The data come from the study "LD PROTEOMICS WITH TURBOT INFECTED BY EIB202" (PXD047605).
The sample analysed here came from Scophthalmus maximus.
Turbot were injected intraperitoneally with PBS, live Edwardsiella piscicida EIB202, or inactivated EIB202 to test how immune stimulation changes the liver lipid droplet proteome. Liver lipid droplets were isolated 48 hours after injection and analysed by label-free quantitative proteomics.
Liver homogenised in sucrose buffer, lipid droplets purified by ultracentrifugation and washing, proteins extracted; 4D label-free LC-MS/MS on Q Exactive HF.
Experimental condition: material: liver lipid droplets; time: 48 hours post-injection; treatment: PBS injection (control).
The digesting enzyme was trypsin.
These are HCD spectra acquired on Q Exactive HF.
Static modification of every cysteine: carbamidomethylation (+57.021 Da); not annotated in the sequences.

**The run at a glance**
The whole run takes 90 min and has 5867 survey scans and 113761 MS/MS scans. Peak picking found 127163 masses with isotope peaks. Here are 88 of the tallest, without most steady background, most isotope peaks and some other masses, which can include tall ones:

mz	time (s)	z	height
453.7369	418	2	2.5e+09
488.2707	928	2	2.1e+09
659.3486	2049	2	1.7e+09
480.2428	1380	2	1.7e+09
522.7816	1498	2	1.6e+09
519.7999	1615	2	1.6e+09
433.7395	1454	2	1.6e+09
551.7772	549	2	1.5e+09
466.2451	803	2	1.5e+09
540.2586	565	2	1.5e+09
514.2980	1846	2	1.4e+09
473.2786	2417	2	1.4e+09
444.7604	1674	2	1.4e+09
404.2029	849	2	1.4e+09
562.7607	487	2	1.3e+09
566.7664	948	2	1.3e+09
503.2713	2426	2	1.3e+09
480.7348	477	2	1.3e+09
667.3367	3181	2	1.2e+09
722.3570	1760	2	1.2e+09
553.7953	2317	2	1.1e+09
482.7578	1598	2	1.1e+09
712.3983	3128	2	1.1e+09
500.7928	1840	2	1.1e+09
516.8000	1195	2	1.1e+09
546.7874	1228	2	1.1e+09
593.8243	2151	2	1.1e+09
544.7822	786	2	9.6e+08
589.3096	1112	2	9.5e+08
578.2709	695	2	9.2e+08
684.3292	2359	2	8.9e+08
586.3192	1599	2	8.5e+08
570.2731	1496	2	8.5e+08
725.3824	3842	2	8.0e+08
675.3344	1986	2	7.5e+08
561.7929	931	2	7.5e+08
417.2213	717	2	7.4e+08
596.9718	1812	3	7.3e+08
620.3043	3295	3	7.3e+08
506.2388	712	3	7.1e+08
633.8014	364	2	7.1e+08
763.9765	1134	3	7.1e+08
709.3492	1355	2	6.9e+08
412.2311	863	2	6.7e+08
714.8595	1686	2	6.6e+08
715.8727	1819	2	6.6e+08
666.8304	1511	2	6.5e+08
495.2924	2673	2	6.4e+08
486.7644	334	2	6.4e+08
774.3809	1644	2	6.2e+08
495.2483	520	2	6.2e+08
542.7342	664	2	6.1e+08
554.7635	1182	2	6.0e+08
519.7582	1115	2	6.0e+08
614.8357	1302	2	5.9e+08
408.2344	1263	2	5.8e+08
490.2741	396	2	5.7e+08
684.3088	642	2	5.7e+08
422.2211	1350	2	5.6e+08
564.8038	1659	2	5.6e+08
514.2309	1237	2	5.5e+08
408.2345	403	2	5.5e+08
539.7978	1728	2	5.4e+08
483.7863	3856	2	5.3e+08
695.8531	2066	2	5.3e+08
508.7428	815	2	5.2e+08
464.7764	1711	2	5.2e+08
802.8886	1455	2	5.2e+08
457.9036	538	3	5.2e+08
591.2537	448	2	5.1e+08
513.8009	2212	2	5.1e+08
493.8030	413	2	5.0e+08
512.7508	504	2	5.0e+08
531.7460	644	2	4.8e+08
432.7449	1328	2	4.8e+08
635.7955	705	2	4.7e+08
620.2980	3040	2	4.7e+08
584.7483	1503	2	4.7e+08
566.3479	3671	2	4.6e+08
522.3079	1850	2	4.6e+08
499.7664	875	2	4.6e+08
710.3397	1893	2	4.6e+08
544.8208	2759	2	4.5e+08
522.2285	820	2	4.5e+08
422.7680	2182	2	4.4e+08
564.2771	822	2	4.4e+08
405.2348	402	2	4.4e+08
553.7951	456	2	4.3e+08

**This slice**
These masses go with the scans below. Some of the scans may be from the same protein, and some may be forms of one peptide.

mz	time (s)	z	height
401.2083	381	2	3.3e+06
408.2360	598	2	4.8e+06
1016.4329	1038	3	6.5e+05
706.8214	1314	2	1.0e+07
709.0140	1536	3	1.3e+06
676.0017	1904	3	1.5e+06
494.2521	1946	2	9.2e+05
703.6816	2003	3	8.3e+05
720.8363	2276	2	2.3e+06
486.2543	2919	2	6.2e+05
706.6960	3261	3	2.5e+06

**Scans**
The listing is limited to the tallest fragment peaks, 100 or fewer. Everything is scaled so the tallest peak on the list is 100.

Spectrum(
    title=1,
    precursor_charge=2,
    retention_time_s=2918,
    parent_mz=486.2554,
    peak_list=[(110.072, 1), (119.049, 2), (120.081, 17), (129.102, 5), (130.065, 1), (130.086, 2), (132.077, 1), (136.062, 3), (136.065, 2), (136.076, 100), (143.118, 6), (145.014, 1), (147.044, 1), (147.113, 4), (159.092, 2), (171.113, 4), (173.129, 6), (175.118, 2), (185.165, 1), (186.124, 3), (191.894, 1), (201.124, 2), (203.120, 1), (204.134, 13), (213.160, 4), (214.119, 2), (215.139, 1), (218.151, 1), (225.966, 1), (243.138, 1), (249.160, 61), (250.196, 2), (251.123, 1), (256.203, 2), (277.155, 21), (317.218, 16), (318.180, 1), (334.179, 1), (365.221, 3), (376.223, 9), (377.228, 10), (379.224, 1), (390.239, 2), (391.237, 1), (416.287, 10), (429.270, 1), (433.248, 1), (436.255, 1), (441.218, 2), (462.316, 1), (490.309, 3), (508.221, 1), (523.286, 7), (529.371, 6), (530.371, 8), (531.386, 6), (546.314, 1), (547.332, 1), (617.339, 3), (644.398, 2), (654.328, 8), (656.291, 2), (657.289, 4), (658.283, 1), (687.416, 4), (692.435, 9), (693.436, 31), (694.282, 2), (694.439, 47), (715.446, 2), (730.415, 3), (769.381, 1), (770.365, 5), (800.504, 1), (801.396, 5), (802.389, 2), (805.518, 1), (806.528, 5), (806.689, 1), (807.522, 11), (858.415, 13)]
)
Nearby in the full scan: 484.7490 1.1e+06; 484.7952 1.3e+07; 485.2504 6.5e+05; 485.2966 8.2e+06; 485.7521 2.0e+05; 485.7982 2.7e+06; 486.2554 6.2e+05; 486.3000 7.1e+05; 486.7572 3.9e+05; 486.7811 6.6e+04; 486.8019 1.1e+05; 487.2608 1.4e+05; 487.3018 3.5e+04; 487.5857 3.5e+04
Likeliest peptide: LGFMSAFAK
Conf.: 90%
Alternative assignments: n/a
Source protein: Dihydrolipoyllysine-residue succinyltransferase component of 2-oxoglutarate dehydrogenase complex, mitochondrial (SMAX5B_000399, A0A2U9CPI7)
Interpreted peaks:
y1: 147.113
y2: 218.151
y3: 365.221
y4: 436.255
y5: 523.286
y6: 654.328
y7: 801.396
y8: 858.415
b2: 171.113
b3: 318.180
y1-H2O: 129.102
y1-NH3: 130.086
y2-NH3: 201.124
a2: 143.118
F immonium: 120.081
Probably co-isolated: YLYIVLGK [z=2] - y2 204.134, b2 277.155, y3 317.218, y4 416.287, y5 529.371, y6 692.435, y7 805.518

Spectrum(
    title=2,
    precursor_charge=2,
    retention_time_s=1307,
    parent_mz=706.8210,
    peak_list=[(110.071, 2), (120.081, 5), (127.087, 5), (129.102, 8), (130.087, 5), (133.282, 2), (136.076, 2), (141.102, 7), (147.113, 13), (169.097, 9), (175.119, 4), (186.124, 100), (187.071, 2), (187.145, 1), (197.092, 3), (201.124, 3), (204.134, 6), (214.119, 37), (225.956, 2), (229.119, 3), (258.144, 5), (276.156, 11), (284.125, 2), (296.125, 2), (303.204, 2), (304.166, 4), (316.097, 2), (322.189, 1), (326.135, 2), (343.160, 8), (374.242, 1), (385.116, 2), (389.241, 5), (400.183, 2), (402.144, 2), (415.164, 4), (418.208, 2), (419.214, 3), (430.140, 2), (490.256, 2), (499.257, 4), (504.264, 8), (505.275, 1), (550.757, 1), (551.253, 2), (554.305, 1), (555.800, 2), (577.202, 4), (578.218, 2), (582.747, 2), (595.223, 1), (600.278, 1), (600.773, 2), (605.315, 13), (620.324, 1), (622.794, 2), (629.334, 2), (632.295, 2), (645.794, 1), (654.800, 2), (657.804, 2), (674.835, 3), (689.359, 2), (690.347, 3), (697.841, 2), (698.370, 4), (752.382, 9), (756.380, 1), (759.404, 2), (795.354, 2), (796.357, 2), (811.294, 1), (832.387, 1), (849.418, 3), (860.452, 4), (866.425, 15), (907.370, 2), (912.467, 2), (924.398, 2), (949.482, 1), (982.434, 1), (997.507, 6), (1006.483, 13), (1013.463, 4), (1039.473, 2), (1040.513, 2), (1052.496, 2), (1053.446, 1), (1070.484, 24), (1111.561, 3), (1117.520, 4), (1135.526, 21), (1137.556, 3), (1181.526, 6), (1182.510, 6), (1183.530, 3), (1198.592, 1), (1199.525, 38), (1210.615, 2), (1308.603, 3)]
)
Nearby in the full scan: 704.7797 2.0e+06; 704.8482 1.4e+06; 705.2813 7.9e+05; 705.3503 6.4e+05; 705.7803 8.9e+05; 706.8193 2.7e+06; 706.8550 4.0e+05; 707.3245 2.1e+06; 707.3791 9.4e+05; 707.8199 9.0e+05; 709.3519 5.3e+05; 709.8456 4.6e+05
Likeliest peptide: NVEGM[+15.9949]NFTDIEK
Conf.: 99%
Alternative assignments: n/a
Source protein: Dihydrolipoyllysine-residue succinyltransferase component of 2-oxoglutarate dehydrogenase complex, mitochondrial (SMAX5B_000399, A0A2U9CPI7)
Interpreted peaks:
y1: 147.113
y2: 276.156
y3: 389.241
y4: 504.264
y5: 605.315
y6: 752.382
y7: 866.425
y8: 1013.463
y9: 1070.484
y10: 1199.525
b2: 214.119
b3: 343.160
b4: 400.183
y1-H2O: 129.102
y1-NH3: 130.087
y2-H2O: 258.144
y9-CH4SO: 1006.483
y10-CH4SO: 1135.526
y10-H2O: 1181.526
b2-NH3: 197.092
b3-NH3: 326.135
a2: 186.124
int(EG): 187.071
int(VE-CO): 201.124
int(VE): 229.119
F immonium: 120.081
Probably co-isolated: GVFLHTDAAQAVGK [z=2] - y2 204.134, y3 303.204, b3 304.166, y4 374.242, b5 554.305, y8 759.404, y9 860.452, y10 997.507, b10 1040.513, b11 1111.561, b12 1210.615

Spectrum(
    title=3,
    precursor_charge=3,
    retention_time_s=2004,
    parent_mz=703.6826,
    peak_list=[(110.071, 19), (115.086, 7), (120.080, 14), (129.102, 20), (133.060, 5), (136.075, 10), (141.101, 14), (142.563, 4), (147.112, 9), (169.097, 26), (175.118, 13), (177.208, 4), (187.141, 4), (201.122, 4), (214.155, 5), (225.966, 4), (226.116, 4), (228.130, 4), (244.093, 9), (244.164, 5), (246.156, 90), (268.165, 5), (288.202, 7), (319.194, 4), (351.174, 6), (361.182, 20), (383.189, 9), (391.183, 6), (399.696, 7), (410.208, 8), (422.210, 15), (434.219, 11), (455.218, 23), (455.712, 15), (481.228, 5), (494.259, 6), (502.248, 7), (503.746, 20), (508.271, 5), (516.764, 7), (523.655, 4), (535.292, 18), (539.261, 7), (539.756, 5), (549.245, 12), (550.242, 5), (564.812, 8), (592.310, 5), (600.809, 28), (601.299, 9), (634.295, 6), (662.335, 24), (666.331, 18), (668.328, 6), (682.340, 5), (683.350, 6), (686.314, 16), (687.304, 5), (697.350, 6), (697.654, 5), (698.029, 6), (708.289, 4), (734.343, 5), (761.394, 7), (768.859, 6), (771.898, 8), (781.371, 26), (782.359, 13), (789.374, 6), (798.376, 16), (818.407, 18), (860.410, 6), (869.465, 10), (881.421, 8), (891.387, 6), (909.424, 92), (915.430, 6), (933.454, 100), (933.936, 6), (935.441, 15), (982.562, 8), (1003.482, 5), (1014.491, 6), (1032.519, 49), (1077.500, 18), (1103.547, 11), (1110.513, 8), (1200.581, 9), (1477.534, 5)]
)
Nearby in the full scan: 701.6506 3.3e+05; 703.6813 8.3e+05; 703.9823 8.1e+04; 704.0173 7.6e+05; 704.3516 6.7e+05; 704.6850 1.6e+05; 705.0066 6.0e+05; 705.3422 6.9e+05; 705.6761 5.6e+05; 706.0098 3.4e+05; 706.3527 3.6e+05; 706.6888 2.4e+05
Likeliest peptide: AAAHALMDQPAVN[+0.9840]GVIDDATK
Conf.: 99%
Alternative assignments: n/a
Source protein: a variant or close relative of Dihydrolipoyllysine-residue succinyltransferase component of 2-oxoglutarate dehydrogenase complex, mitochondrial (SMAX5B_000399, A0A2U9CPI7)
Interpreted peaks:
y1: 147.112
y3: 319.194
y4: 434.219
y5: 549.245
y6: 662.335
y7: 761.394
y8: 818.407
y9: 933.454
y10: 1032.519
y10(2+): 516.764
y11: 1103.547
y12: 1200.581
y12(2+): 600.809
b4: 351.174
b5: 422.210
b6: 535.292
b7: 666.331
b8: 781.371
b8(2+): 391.183
b9: 909.424
b9(2+): 455.218
b10(2+): 503.746
b11: 1077.500
b11(2+): 539.261
y1-H2O: 129.102
y9-H2O: 915.430
y10-H2O: 1014.491
b16-H2O(2+): 771.898
a2: 115.086
a9: 881.421
int(PA-CO): 141.101
int(PA): 169.097
int(QP): 226.116
int(DQ): 244.093
int(PAV): 268.165
int(PAVN[+0.9840]): 383.189
H immonium: 110.071

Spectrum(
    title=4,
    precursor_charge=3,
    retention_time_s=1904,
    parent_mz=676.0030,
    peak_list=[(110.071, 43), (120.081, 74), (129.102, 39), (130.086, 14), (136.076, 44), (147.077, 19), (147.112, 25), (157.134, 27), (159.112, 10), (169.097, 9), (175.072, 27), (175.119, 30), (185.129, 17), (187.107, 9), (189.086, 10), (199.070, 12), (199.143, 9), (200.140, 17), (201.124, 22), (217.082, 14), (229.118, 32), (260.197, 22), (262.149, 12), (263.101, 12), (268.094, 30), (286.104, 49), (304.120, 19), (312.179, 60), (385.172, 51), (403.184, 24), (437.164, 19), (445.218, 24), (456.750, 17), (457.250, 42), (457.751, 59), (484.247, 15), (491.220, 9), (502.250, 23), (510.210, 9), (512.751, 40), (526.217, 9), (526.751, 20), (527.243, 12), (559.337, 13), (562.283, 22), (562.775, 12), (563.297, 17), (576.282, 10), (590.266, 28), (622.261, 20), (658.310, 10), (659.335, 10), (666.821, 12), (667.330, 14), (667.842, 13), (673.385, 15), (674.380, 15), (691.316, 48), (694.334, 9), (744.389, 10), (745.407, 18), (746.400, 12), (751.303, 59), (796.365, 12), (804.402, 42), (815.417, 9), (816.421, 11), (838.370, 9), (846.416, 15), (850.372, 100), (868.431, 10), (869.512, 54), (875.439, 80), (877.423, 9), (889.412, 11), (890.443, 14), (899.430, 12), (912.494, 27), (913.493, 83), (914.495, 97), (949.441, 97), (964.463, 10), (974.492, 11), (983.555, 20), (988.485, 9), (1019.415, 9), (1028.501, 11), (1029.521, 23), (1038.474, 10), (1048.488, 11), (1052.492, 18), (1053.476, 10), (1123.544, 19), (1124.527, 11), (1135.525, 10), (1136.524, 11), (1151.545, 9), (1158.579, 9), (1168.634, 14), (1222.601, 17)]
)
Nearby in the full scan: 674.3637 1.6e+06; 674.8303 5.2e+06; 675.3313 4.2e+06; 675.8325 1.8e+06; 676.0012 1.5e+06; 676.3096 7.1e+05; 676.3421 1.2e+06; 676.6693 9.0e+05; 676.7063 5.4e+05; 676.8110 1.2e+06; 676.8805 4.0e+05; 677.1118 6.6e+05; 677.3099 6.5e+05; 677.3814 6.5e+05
Likeliest peptide: VEIRPM[+15.9949]M[+15.9949]YVALTYDHR
Conf.: 99%
Alternative assignments: n/a
Source protein: Dihydrolipoyllysine-residue succinyltransferase component of 2-oxoglutarate dehydrogenase complex, mitochondrial (SMAX5B_000399, A0A2U9CPI7)
Interpreted peaks:
y1: 175.119
y2: 312.179
y4: 590.266
y5: 691.316
y6: 804.402
y7: 875.439
b2: 229.118
b7(2+): 445.218
b8: 1052.492
b8(2+): 526.751
b9: 1151.545
b9(2+): 576.282
b10: 1222.601
y14-H2O(2+): 890.443
b11-H2O(2+): 659.335
a2: 201.124
H immonium: 110.071
Y immonium: 136.076
Probably co-isolated: DTSVVVEMDNSR [z=2] - b2 217.082, b4 403.184, y4 491.220, b5 502.250, y5 622.261, y6 751.303, y7 850.372, y8 949.441

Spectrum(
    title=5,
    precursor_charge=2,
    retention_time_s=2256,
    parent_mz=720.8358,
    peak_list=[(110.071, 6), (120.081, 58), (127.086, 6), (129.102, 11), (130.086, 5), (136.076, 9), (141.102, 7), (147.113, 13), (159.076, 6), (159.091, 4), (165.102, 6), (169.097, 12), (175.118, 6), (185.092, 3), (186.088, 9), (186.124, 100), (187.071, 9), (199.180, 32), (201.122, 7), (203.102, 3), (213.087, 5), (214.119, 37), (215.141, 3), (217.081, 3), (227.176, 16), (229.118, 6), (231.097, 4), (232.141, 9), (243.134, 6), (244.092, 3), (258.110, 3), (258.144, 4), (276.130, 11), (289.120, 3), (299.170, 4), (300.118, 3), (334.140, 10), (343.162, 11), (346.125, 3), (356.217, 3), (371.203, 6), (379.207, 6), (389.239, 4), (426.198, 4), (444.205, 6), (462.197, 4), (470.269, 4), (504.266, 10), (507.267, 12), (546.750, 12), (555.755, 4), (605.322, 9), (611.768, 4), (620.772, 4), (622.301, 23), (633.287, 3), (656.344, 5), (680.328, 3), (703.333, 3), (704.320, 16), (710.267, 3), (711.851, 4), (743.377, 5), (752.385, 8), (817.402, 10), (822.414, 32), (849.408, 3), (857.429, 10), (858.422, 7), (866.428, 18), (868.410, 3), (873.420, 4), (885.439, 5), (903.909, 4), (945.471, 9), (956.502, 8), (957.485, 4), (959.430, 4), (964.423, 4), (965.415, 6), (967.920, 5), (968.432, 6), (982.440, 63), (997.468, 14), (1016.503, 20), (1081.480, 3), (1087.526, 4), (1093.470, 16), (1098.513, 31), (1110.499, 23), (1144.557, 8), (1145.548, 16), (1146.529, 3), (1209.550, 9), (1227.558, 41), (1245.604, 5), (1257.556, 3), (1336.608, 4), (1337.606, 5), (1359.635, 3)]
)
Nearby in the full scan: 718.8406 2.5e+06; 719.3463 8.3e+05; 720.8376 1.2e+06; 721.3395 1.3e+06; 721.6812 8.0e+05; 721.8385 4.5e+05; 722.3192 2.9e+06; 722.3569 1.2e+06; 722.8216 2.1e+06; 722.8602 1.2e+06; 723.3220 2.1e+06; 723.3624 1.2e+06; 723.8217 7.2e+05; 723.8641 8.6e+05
Likeliest peptide: NVETMNFTDIEK
Conf.: 99%
Alternative assignments: n/a
Source protein: a variant or close relative of Dihydrolipoyllysine-residue succinyltransferase component of 2-oxoglutarate dehydrogenase complex, mitochondrial (SMAX5B_000399, A0A2U9CPI7)
Interpreted peaks:
y1: 147.113
y3: 389.239
y4: 504.266
y6: 752.385
y7: 866.428
y8: 997.468
y9: 1098.513
y10: 1227.558
b2: 214.119
b3: 343.162
b4: 444.205
y1-H2O: 129.102
y1-NH3: 130.086
y2-H2O: 258.144
y7-NH3: 849.408
y9-NH3: 1081.480
y10-H2O: 1209.550
b4-H2O: 426.198
a2: 186.124
F immonium: 120.081
Probably co-isolated: LLETSEENTGMVNSWVSHK [z=3] - b2 227.176, b3 356.217, y3 371.203, y4 470.269, y7 857.429, y8 956.502, y10 1144.557, y11 1245.604

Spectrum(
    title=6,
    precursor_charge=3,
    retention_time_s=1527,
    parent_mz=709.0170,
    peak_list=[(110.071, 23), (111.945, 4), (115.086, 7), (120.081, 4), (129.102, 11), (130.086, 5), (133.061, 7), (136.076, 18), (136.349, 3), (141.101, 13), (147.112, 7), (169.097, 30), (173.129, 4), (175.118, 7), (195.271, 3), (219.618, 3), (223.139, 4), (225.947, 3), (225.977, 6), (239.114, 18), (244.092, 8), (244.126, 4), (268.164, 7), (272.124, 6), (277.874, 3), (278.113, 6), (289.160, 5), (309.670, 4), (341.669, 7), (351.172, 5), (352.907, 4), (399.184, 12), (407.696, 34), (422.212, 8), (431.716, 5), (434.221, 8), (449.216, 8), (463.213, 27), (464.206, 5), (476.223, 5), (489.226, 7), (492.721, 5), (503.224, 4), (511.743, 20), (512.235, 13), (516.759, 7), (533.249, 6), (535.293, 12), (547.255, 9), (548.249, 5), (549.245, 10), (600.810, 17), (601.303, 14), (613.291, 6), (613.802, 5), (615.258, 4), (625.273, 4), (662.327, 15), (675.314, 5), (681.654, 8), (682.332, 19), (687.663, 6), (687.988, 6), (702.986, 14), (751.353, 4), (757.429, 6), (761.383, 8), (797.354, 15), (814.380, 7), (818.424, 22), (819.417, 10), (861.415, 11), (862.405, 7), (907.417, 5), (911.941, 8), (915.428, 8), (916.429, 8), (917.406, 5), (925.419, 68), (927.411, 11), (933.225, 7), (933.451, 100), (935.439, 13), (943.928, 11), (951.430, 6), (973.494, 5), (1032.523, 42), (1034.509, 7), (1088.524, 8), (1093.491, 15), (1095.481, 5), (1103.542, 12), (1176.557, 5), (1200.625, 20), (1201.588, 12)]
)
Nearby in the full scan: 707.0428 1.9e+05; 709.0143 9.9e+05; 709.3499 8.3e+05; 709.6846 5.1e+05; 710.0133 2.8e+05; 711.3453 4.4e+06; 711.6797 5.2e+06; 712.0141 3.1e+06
Relative to scan 3, the neutral mass is about 16.00 Da heavier. Recurring here: that scan's y5, y6, y8, y9, y10, y10(2+), y11 and y12(2+). Shifted by that mass, divided by the ion's charge: that scan's b7 to 682.332, b8(2+) to 399.184, b9 to 925.419, b9(2+) to 463.213, b10(2+) to 511.743.
Likeliest peptide: AAAHALM[+15.9949]DQPAVN[+0.9840]GVIDDATK
Conf.: 98%
Alternative assignments: n/a
Source protein: a variant or close relative of Dihydrolipoyllysine-residue succinyltransferase component of 2-oxoglutarate dehydrogenase complex, mitochondrial (SMAX5B_000399, A0A2U9CPI7)
Interpreted peaks:
y1: 147.112
y4: 434.221
y5: 549.245
y6: 662.327
y8: 818.424
y9: 933.451
y10: 1032.523
y10(2+): 516.759
y11: 1103.542
y12: 1200.625
y12(2+): 600.810
b4: 351.172
b5: 422.212
b6: 535.293
b7: 682.332
b7(2+): 341.669
b8: 797.354
b8(2+): 399.184
b9: 925.419
b9(2+): 463.213
b10(2+): 511.743
b11: 1093.491
b11(2+): 547.255
y1-H2O: 129.102
y1-NH3: 130.086
y9-H2O: 915.428
y9-NH3: 916.429
b9-CH4SO: 861.415
b9-H2O: 907.417
b10-NH3(2+): 503.224
a2: 115.086
int(PA-CO): 141.101
int(PA): 169.097
int(DQ): 244.092
int(PAV): 268.164
int(VN[+0.9840]G): 272.124
H immonium: 110.071

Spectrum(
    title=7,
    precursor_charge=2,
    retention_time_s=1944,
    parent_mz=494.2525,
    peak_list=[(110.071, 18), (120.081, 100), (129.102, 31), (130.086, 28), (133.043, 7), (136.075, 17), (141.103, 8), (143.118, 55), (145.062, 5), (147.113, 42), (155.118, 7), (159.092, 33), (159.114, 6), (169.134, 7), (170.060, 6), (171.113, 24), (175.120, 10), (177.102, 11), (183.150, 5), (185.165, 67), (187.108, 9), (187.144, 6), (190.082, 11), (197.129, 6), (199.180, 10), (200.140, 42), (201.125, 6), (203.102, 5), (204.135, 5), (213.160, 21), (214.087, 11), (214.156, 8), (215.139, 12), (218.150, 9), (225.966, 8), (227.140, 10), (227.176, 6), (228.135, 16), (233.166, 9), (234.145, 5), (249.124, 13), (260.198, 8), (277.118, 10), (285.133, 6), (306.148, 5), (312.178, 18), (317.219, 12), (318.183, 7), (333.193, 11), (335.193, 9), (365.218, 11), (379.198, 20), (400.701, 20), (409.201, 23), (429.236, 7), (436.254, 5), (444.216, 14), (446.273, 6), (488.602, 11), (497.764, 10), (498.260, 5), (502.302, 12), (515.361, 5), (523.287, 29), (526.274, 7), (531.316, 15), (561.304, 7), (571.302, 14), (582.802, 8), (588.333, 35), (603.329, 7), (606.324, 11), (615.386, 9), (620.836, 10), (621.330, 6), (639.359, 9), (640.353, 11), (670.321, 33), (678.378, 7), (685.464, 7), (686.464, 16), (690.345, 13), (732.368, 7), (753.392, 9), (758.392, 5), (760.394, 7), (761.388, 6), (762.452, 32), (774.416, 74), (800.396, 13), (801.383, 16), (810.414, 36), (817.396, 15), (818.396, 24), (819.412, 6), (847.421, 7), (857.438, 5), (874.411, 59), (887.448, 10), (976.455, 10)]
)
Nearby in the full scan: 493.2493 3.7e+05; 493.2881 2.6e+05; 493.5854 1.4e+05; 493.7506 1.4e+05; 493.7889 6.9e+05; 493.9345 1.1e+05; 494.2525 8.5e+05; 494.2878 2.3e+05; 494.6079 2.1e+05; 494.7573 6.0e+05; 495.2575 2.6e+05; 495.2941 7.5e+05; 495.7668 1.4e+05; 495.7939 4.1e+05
Compared with scan 1, the neutral mass is about 15.99 Da heavier. The peaks in common include that scan's b2, b3, y1, y2, y3, y4 and y5. Moved by the same mass: scan 1's y6 to 670.321, y7 to 817.396, y8 to 874.411.
Likeliest peptide: LGFM[+15.9949]SAFAK
Conf.: 99%
Alternative assignments: n/a
Source protein: Dihydrolipoyllysine-residue succinyltransferase component of 2-oxoglutarate dehydrogenase complex, mitochondrial (SMAX5B_000399, A0A2U9CPI7)
Interpreted peaks:
y1: 147.113
y2: 218.150
y3: 365.218
y4: 436.254
y5: 523.287
y6: 670.321
y7: 817.396
y7(2+): 409.201
y8: 874.411
b2: 171.113
b3: 318.183
y1-H2O: 129.102
y1-NH3: 130.086
y2-H2O: 200.140
y2-NH3: 201.125
y6-CH4SO: 606.324
y7-CH4SO: 753.392
y8-CH4SO: 810.414
a2: 143.118
F immonium: 120.081

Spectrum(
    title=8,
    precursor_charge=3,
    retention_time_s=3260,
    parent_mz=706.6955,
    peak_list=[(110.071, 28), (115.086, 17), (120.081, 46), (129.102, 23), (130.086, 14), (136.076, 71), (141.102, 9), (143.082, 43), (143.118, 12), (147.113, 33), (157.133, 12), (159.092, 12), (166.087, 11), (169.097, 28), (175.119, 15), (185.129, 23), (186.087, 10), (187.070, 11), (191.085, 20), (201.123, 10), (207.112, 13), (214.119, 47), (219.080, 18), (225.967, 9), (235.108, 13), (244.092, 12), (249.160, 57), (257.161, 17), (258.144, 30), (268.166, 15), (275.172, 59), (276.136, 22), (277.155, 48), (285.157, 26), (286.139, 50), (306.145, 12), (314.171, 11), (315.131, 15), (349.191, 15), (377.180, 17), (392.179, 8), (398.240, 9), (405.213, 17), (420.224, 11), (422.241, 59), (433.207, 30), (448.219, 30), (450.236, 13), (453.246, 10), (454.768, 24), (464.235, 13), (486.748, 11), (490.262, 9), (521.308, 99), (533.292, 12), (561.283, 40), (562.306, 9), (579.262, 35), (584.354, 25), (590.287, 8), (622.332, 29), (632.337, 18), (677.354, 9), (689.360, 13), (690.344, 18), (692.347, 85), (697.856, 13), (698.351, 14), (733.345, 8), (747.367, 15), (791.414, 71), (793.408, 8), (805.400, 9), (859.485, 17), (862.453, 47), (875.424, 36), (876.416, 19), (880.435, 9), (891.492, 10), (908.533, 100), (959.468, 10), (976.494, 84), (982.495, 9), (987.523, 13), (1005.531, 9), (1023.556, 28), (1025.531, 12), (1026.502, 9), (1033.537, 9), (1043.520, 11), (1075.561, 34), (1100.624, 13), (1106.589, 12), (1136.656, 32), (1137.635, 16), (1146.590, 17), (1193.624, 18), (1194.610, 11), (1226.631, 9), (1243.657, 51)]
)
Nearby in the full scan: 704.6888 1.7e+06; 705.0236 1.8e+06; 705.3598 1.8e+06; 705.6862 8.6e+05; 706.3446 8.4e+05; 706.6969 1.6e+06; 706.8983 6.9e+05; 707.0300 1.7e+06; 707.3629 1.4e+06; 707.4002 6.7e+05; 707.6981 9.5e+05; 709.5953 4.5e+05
Likeliest peptide: AAAYALADQPAVNAVIDDTTK
Conf.: 99%
Alternative assignments: n/a
Source protein: Dihydrolipoyllysine-residue succinyltransferase component of 2-oxoglutarate dehydrogenase complex, mitochondrial (SMAX5B_000399, A0A2U9CPI7)
Interpreted peaks:
y1: 147.113
y4: 464.235
y5: 579.262
y6: 692.347
y7: 791.414
y8: 862.453
y9: 976.494
y10: 1075.561
y11: 1146.590
y12: 1243.657
y12(2+): 622.332
b2: 143.082
b3: 214.119
b4: 377.180
b5: 448.219
b7: 632.337
b8: 747.367
b9: 875.424
b11: 1043.520
y1-H2O: 129.102
y1-NH3: 130.086
y9-NH3: 959.468
y12-NH3: 1226.631
y13-H2O(2+): 677.354
a2: 115.086
a5: 420.224
int(PAV): 268.166
int(AVN): 285.157
int(AAY): 306.145
int(ADQ): 315.131
int(NAVI): 398.240
int(PAVNA): 453.246
Y immonium: 136.076

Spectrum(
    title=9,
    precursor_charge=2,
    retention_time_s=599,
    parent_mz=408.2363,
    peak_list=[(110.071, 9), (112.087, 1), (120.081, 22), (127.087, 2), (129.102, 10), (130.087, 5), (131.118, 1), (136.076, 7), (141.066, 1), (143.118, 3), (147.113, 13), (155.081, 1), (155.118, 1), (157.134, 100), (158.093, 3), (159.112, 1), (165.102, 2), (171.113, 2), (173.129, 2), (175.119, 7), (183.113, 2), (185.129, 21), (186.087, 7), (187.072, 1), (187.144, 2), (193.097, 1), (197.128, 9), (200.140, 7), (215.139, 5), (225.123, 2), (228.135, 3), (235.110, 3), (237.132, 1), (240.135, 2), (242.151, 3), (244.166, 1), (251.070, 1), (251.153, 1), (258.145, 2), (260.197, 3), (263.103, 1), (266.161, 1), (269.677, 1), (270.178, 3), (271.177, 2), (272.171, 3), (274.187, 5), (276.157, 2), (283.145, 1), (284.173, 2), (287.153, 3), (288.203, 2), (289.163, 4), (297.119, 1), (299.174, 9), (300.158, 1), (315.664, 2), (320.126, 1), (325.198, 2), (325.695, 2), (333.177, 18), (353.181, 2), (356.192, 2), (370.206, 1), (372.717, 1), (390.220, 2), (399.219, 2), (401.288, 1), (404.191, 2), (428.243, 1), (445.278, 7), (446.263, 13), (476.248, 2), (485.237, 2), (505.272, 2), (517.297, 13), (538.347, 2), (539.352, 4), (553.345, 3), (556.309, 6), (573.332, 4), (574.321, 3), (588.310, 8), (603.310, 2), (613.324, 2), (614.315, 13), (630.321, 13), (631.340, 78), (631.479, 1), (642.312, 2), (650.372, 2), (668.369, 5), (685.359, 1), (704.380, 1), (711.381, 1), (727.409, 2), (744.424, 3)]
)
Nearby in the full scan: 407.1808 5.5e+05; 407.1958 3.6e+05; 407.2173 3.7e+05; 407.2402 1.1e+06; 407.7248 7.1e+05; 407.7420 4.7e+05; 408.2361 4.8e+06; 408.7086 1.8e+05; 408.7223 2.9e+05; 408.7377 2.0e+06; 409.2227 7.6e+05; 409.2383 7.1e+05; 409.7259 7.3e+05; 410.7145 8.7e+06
Likeliest peptide: AINALGEK
Conf.: 98%
Alternative assignments: n/a
Source protein: a variant or close relative of Dihydrolipoyllysine-residue succinyltransferase component of 2-oxoglutarate dehydrogenase complex, mitochondrial (SMAX5B_000399, A0A2U9CPI7)
Interpreted peaks:
y1: 147.113
y2: 276.157
y3: 333.177
y4: 446.263
y5: 517.297
y6: 631.340
y7: 744.424
y7(2+): 372.717
b2: 185.129
b3: 299.174
b4: 370.206
y1-H2O: 129.102
y1-NH3: 130.087
y2-H2O: 258.145
y6-H2O: 613.324
y6-NH3: 614.315
b4-NH3: 353.181
a2: 157.134
a3: 271.177
int(LG-CO): 143.118
int(NA-CO): 158.093
int(LG): 171.113
int(NA): 186.087
int(GE): 187.072
int(IN-CO): 200.140
int(IN): 228.135
int(ALG): 242.151
int(NALG): 356.192

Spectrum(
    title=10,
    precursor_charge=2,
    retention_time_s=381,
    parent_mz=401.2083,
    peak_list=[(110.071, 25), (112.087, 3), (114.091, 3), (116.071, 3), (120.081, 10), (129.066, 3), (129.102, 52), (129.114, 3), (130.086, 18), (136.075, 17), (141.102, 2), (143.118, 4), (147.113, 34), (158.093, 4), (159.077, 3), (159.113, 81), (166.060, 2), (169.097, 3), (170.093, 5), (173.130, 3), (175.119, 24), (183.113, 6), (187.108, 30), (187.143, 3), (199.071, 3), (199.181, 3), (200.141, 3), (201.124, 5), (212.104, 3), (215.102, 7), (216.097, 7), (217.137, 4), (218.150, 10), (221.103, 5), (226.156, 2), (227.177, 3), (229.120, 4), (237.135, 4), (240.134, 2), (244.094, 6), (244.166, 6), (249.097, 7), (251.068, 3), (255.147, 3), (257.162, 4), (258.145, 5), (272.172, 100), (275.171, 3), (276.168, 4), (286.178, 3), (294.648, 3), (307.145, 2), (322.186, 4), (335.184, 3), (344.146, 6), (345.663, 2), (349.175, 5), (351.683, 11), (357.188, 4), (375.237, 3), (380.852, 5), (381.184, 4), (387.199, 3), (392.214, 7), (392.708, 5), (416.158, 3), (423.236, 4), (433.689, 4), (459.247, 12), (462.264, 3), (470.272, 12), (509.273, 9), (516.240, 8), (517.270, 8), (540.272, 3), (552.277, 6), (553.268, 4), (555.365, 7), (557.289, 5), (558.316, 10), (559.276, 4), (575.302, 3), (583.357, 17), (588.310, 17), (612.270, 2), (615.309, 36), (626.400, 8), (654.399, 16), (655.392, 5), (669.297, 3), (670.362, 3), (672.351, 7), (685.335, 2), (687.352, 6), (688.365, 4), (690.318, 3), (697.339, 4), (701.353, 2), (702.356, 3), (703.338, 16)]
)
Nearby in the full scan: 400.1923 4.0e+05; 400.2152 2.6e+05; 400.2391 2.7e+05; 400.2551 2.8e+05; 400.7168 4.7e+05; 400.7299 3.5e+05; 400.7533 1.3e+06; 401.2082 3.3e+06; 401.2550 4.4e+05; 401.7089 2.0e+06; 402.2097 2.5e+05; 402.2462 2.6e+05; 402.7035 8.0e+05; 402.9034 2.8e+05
Likeliest peptide: SVVEDPR
Conf.: 95%
Alternative assignments: n/a
Source protein: Dihydrolipoyllysine-residue succinyltransferase component of 2-oxoglutarate dehydrogenase complex, mitochondrial (SMAX5B_000399, A0A2U9CPI7)
Interpreted peaks:
y1: 175.119
y2: 272.172
y3: 387.199
y4: 516.240
y5: 615.309
b2: 187.108
b3: 286.178
y1-NH3: 158.093
y2-NH3: 255.147
b2-H2O: 169.097
a2: 159.113
int(VED): 344.146
R-NH3 immonium: 112.087
R immonium: 129.114

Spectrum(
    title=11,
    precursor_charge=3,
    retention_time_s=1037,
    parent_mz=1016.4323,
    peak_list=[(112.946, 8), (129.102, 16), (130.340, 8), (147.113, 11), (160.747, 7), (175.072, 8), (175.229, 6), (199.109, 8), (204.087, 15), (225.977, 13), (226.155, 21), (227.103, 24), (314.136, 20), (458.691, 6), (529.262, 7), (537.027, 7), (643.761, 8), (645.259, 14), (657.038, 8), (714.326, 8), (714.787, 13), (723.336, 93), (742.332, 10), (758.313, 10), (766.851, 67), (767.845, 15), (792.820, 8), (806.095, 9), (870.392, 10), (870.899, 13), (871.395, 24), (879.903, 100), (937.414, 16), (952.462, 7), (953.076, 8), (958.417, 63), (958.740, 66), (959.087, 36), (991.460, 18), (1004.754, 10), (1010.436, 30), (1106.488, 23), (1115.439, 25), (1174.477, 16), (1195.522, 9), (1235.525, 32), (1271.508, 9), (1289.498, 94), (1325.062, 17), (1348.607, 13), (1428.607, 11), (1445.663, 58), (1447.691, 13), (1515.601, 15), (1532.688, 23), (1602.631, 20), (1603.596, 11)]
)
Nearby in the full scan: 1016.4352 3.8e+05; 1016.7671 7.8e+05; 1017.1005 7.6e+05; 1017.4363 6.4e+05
Likeliest peptide: SSPKEEEEEEDPESPLEDEEEEAEKK
Conf.: 90%
Alternative assignments: n/a
Source protein: Nuclear ubiquitous casein and cyclin-dependent kinase substrate 1 (F2P81_013161, A0A6A4SN37)
Interpreted peaks:
y1: 147.113
y8: 991.460
y9: 1106.488
y10: 1235.525
y11: 1348.607
y12: 1445.663
y12(2+): 723.336
y13: 1532.688
y13(2+): 766.851
y15(2+): 879.903
y16(2+): 937.414
y24(3+): 958.417
b2: 175.072
b5: 529.262
b10: 1174.477
b11: 1289.498
b11(2+): 645.259
b13: 1515.601
b14: 1602.631
y1-H2O: 129.102
y12-H2O(2+): 714.326
y15-H2O(2+): 870.899
y15-NH3(2+): 871.395
y24-NH3(2+): 1428.607
b11-H2O: 1271.508
b14-H2O(2+): 792.820
p-H2O(3+): 1010.436
int(PE-CO): 199.109
int(PK): 226.155
int(PE): 227.103
int(PES): 314.136

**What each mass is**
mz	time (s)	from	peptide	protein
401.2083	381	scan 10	SVVEDPR	Dihydrolipoyllysine-residue succinyltransferase component of 2-oxoglutarate dehydrogenase complex, mitochondrial (A0A2U9CPI7)
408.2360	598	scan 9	AINALGEK	a variant or close relative of Dihydrolipoyllysine-residue succinyltransferase component of 2-oxoglutarate dehydrogenase complex, mitochondrial (A0A2U9CPI7)
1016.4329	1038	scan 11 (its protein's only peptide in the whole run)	SSPKEEEEEEDPESPLEDEEEEAEKK	Nuclear ubiquitous casein and cyclin-dependent kinase substrate 1 (A0A6A4SN37) (rests on one peptide)
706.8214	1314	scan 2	NVEGM[+15.9949]NFTDIEK	Dihydrolipoyllysine-residue succinyltransferase component of 2-oxoglutarate dehydrogenase complex, mitochondrial (A0A2U9CPI7)
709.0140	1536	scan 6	AAAHALM[+15.9949]DQPAVN[+0.9840]GVIDDATK	a variant or close relative of Dihydrolipoyllysine-residue succinyltransferase component of 2-oxoglutarate dehydrogenase complex, mitochondrial (A0A2U9CPI7)
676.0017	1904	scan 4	VEIRPM[+15.9949]M[+15.9949]YVALTYDHR	Dihydrolipoyllysine-residue succinyltransferase component of 2-oxoglutarate dehydrogenase complex, mitochondrial (A0A2U9CPI7)
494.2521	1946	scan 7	LGFM[+15.9949]SAFAK	Dihydrolipoyllysine-residue succinyltransferase component of 2-oxoglutarate dehydrogenase complex, mitochondrial (A0A2U9CPI7)
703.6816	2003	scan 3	AAAHALMDQPAVN[+0.9840]GVIDDATK	a variant or close relative of Dihydrolipoyllysine-residue succinyltransferase component of 2-oxoglutarate dehydrogenase complex, mitochondrial (A0A2U9CPI7)
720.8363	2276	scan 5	NVETMNFTDIEK	a variant or close relative of Dihydrolipoyllysine-residue succinyltransferase component of 2-oxoglutarate dehydrogenase complex, mitochondrial (A0A2U9CPI7)
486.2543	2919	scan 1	LGFMSAFAK	Dihydrolipoyllysine-residue succinyltransferase component of 2-oxoglutarate dehydrogenase complex, mitochondrial (A0A2U9CPI7)
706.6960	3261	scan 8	AAAYALADQPAVNAVIDDTTK	Dihydrolipoyllysine-residue succinyltransferase component of 2-oxoglutarate dehydrogenase complex, mitochondrial (A0A2U9CPI7)

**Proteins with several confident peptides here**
- Scans 1, 2, 3, 4, 5, 6, 7, 8, 9 and 10: 8 peptides of Dihydrolipoyllysine-residue succinyltransferase component of 2-oxoglutarate dehydrogenase complex, mitochondrial (SMAX5B_000399, A0A2U9CPI7) or of its close relatives.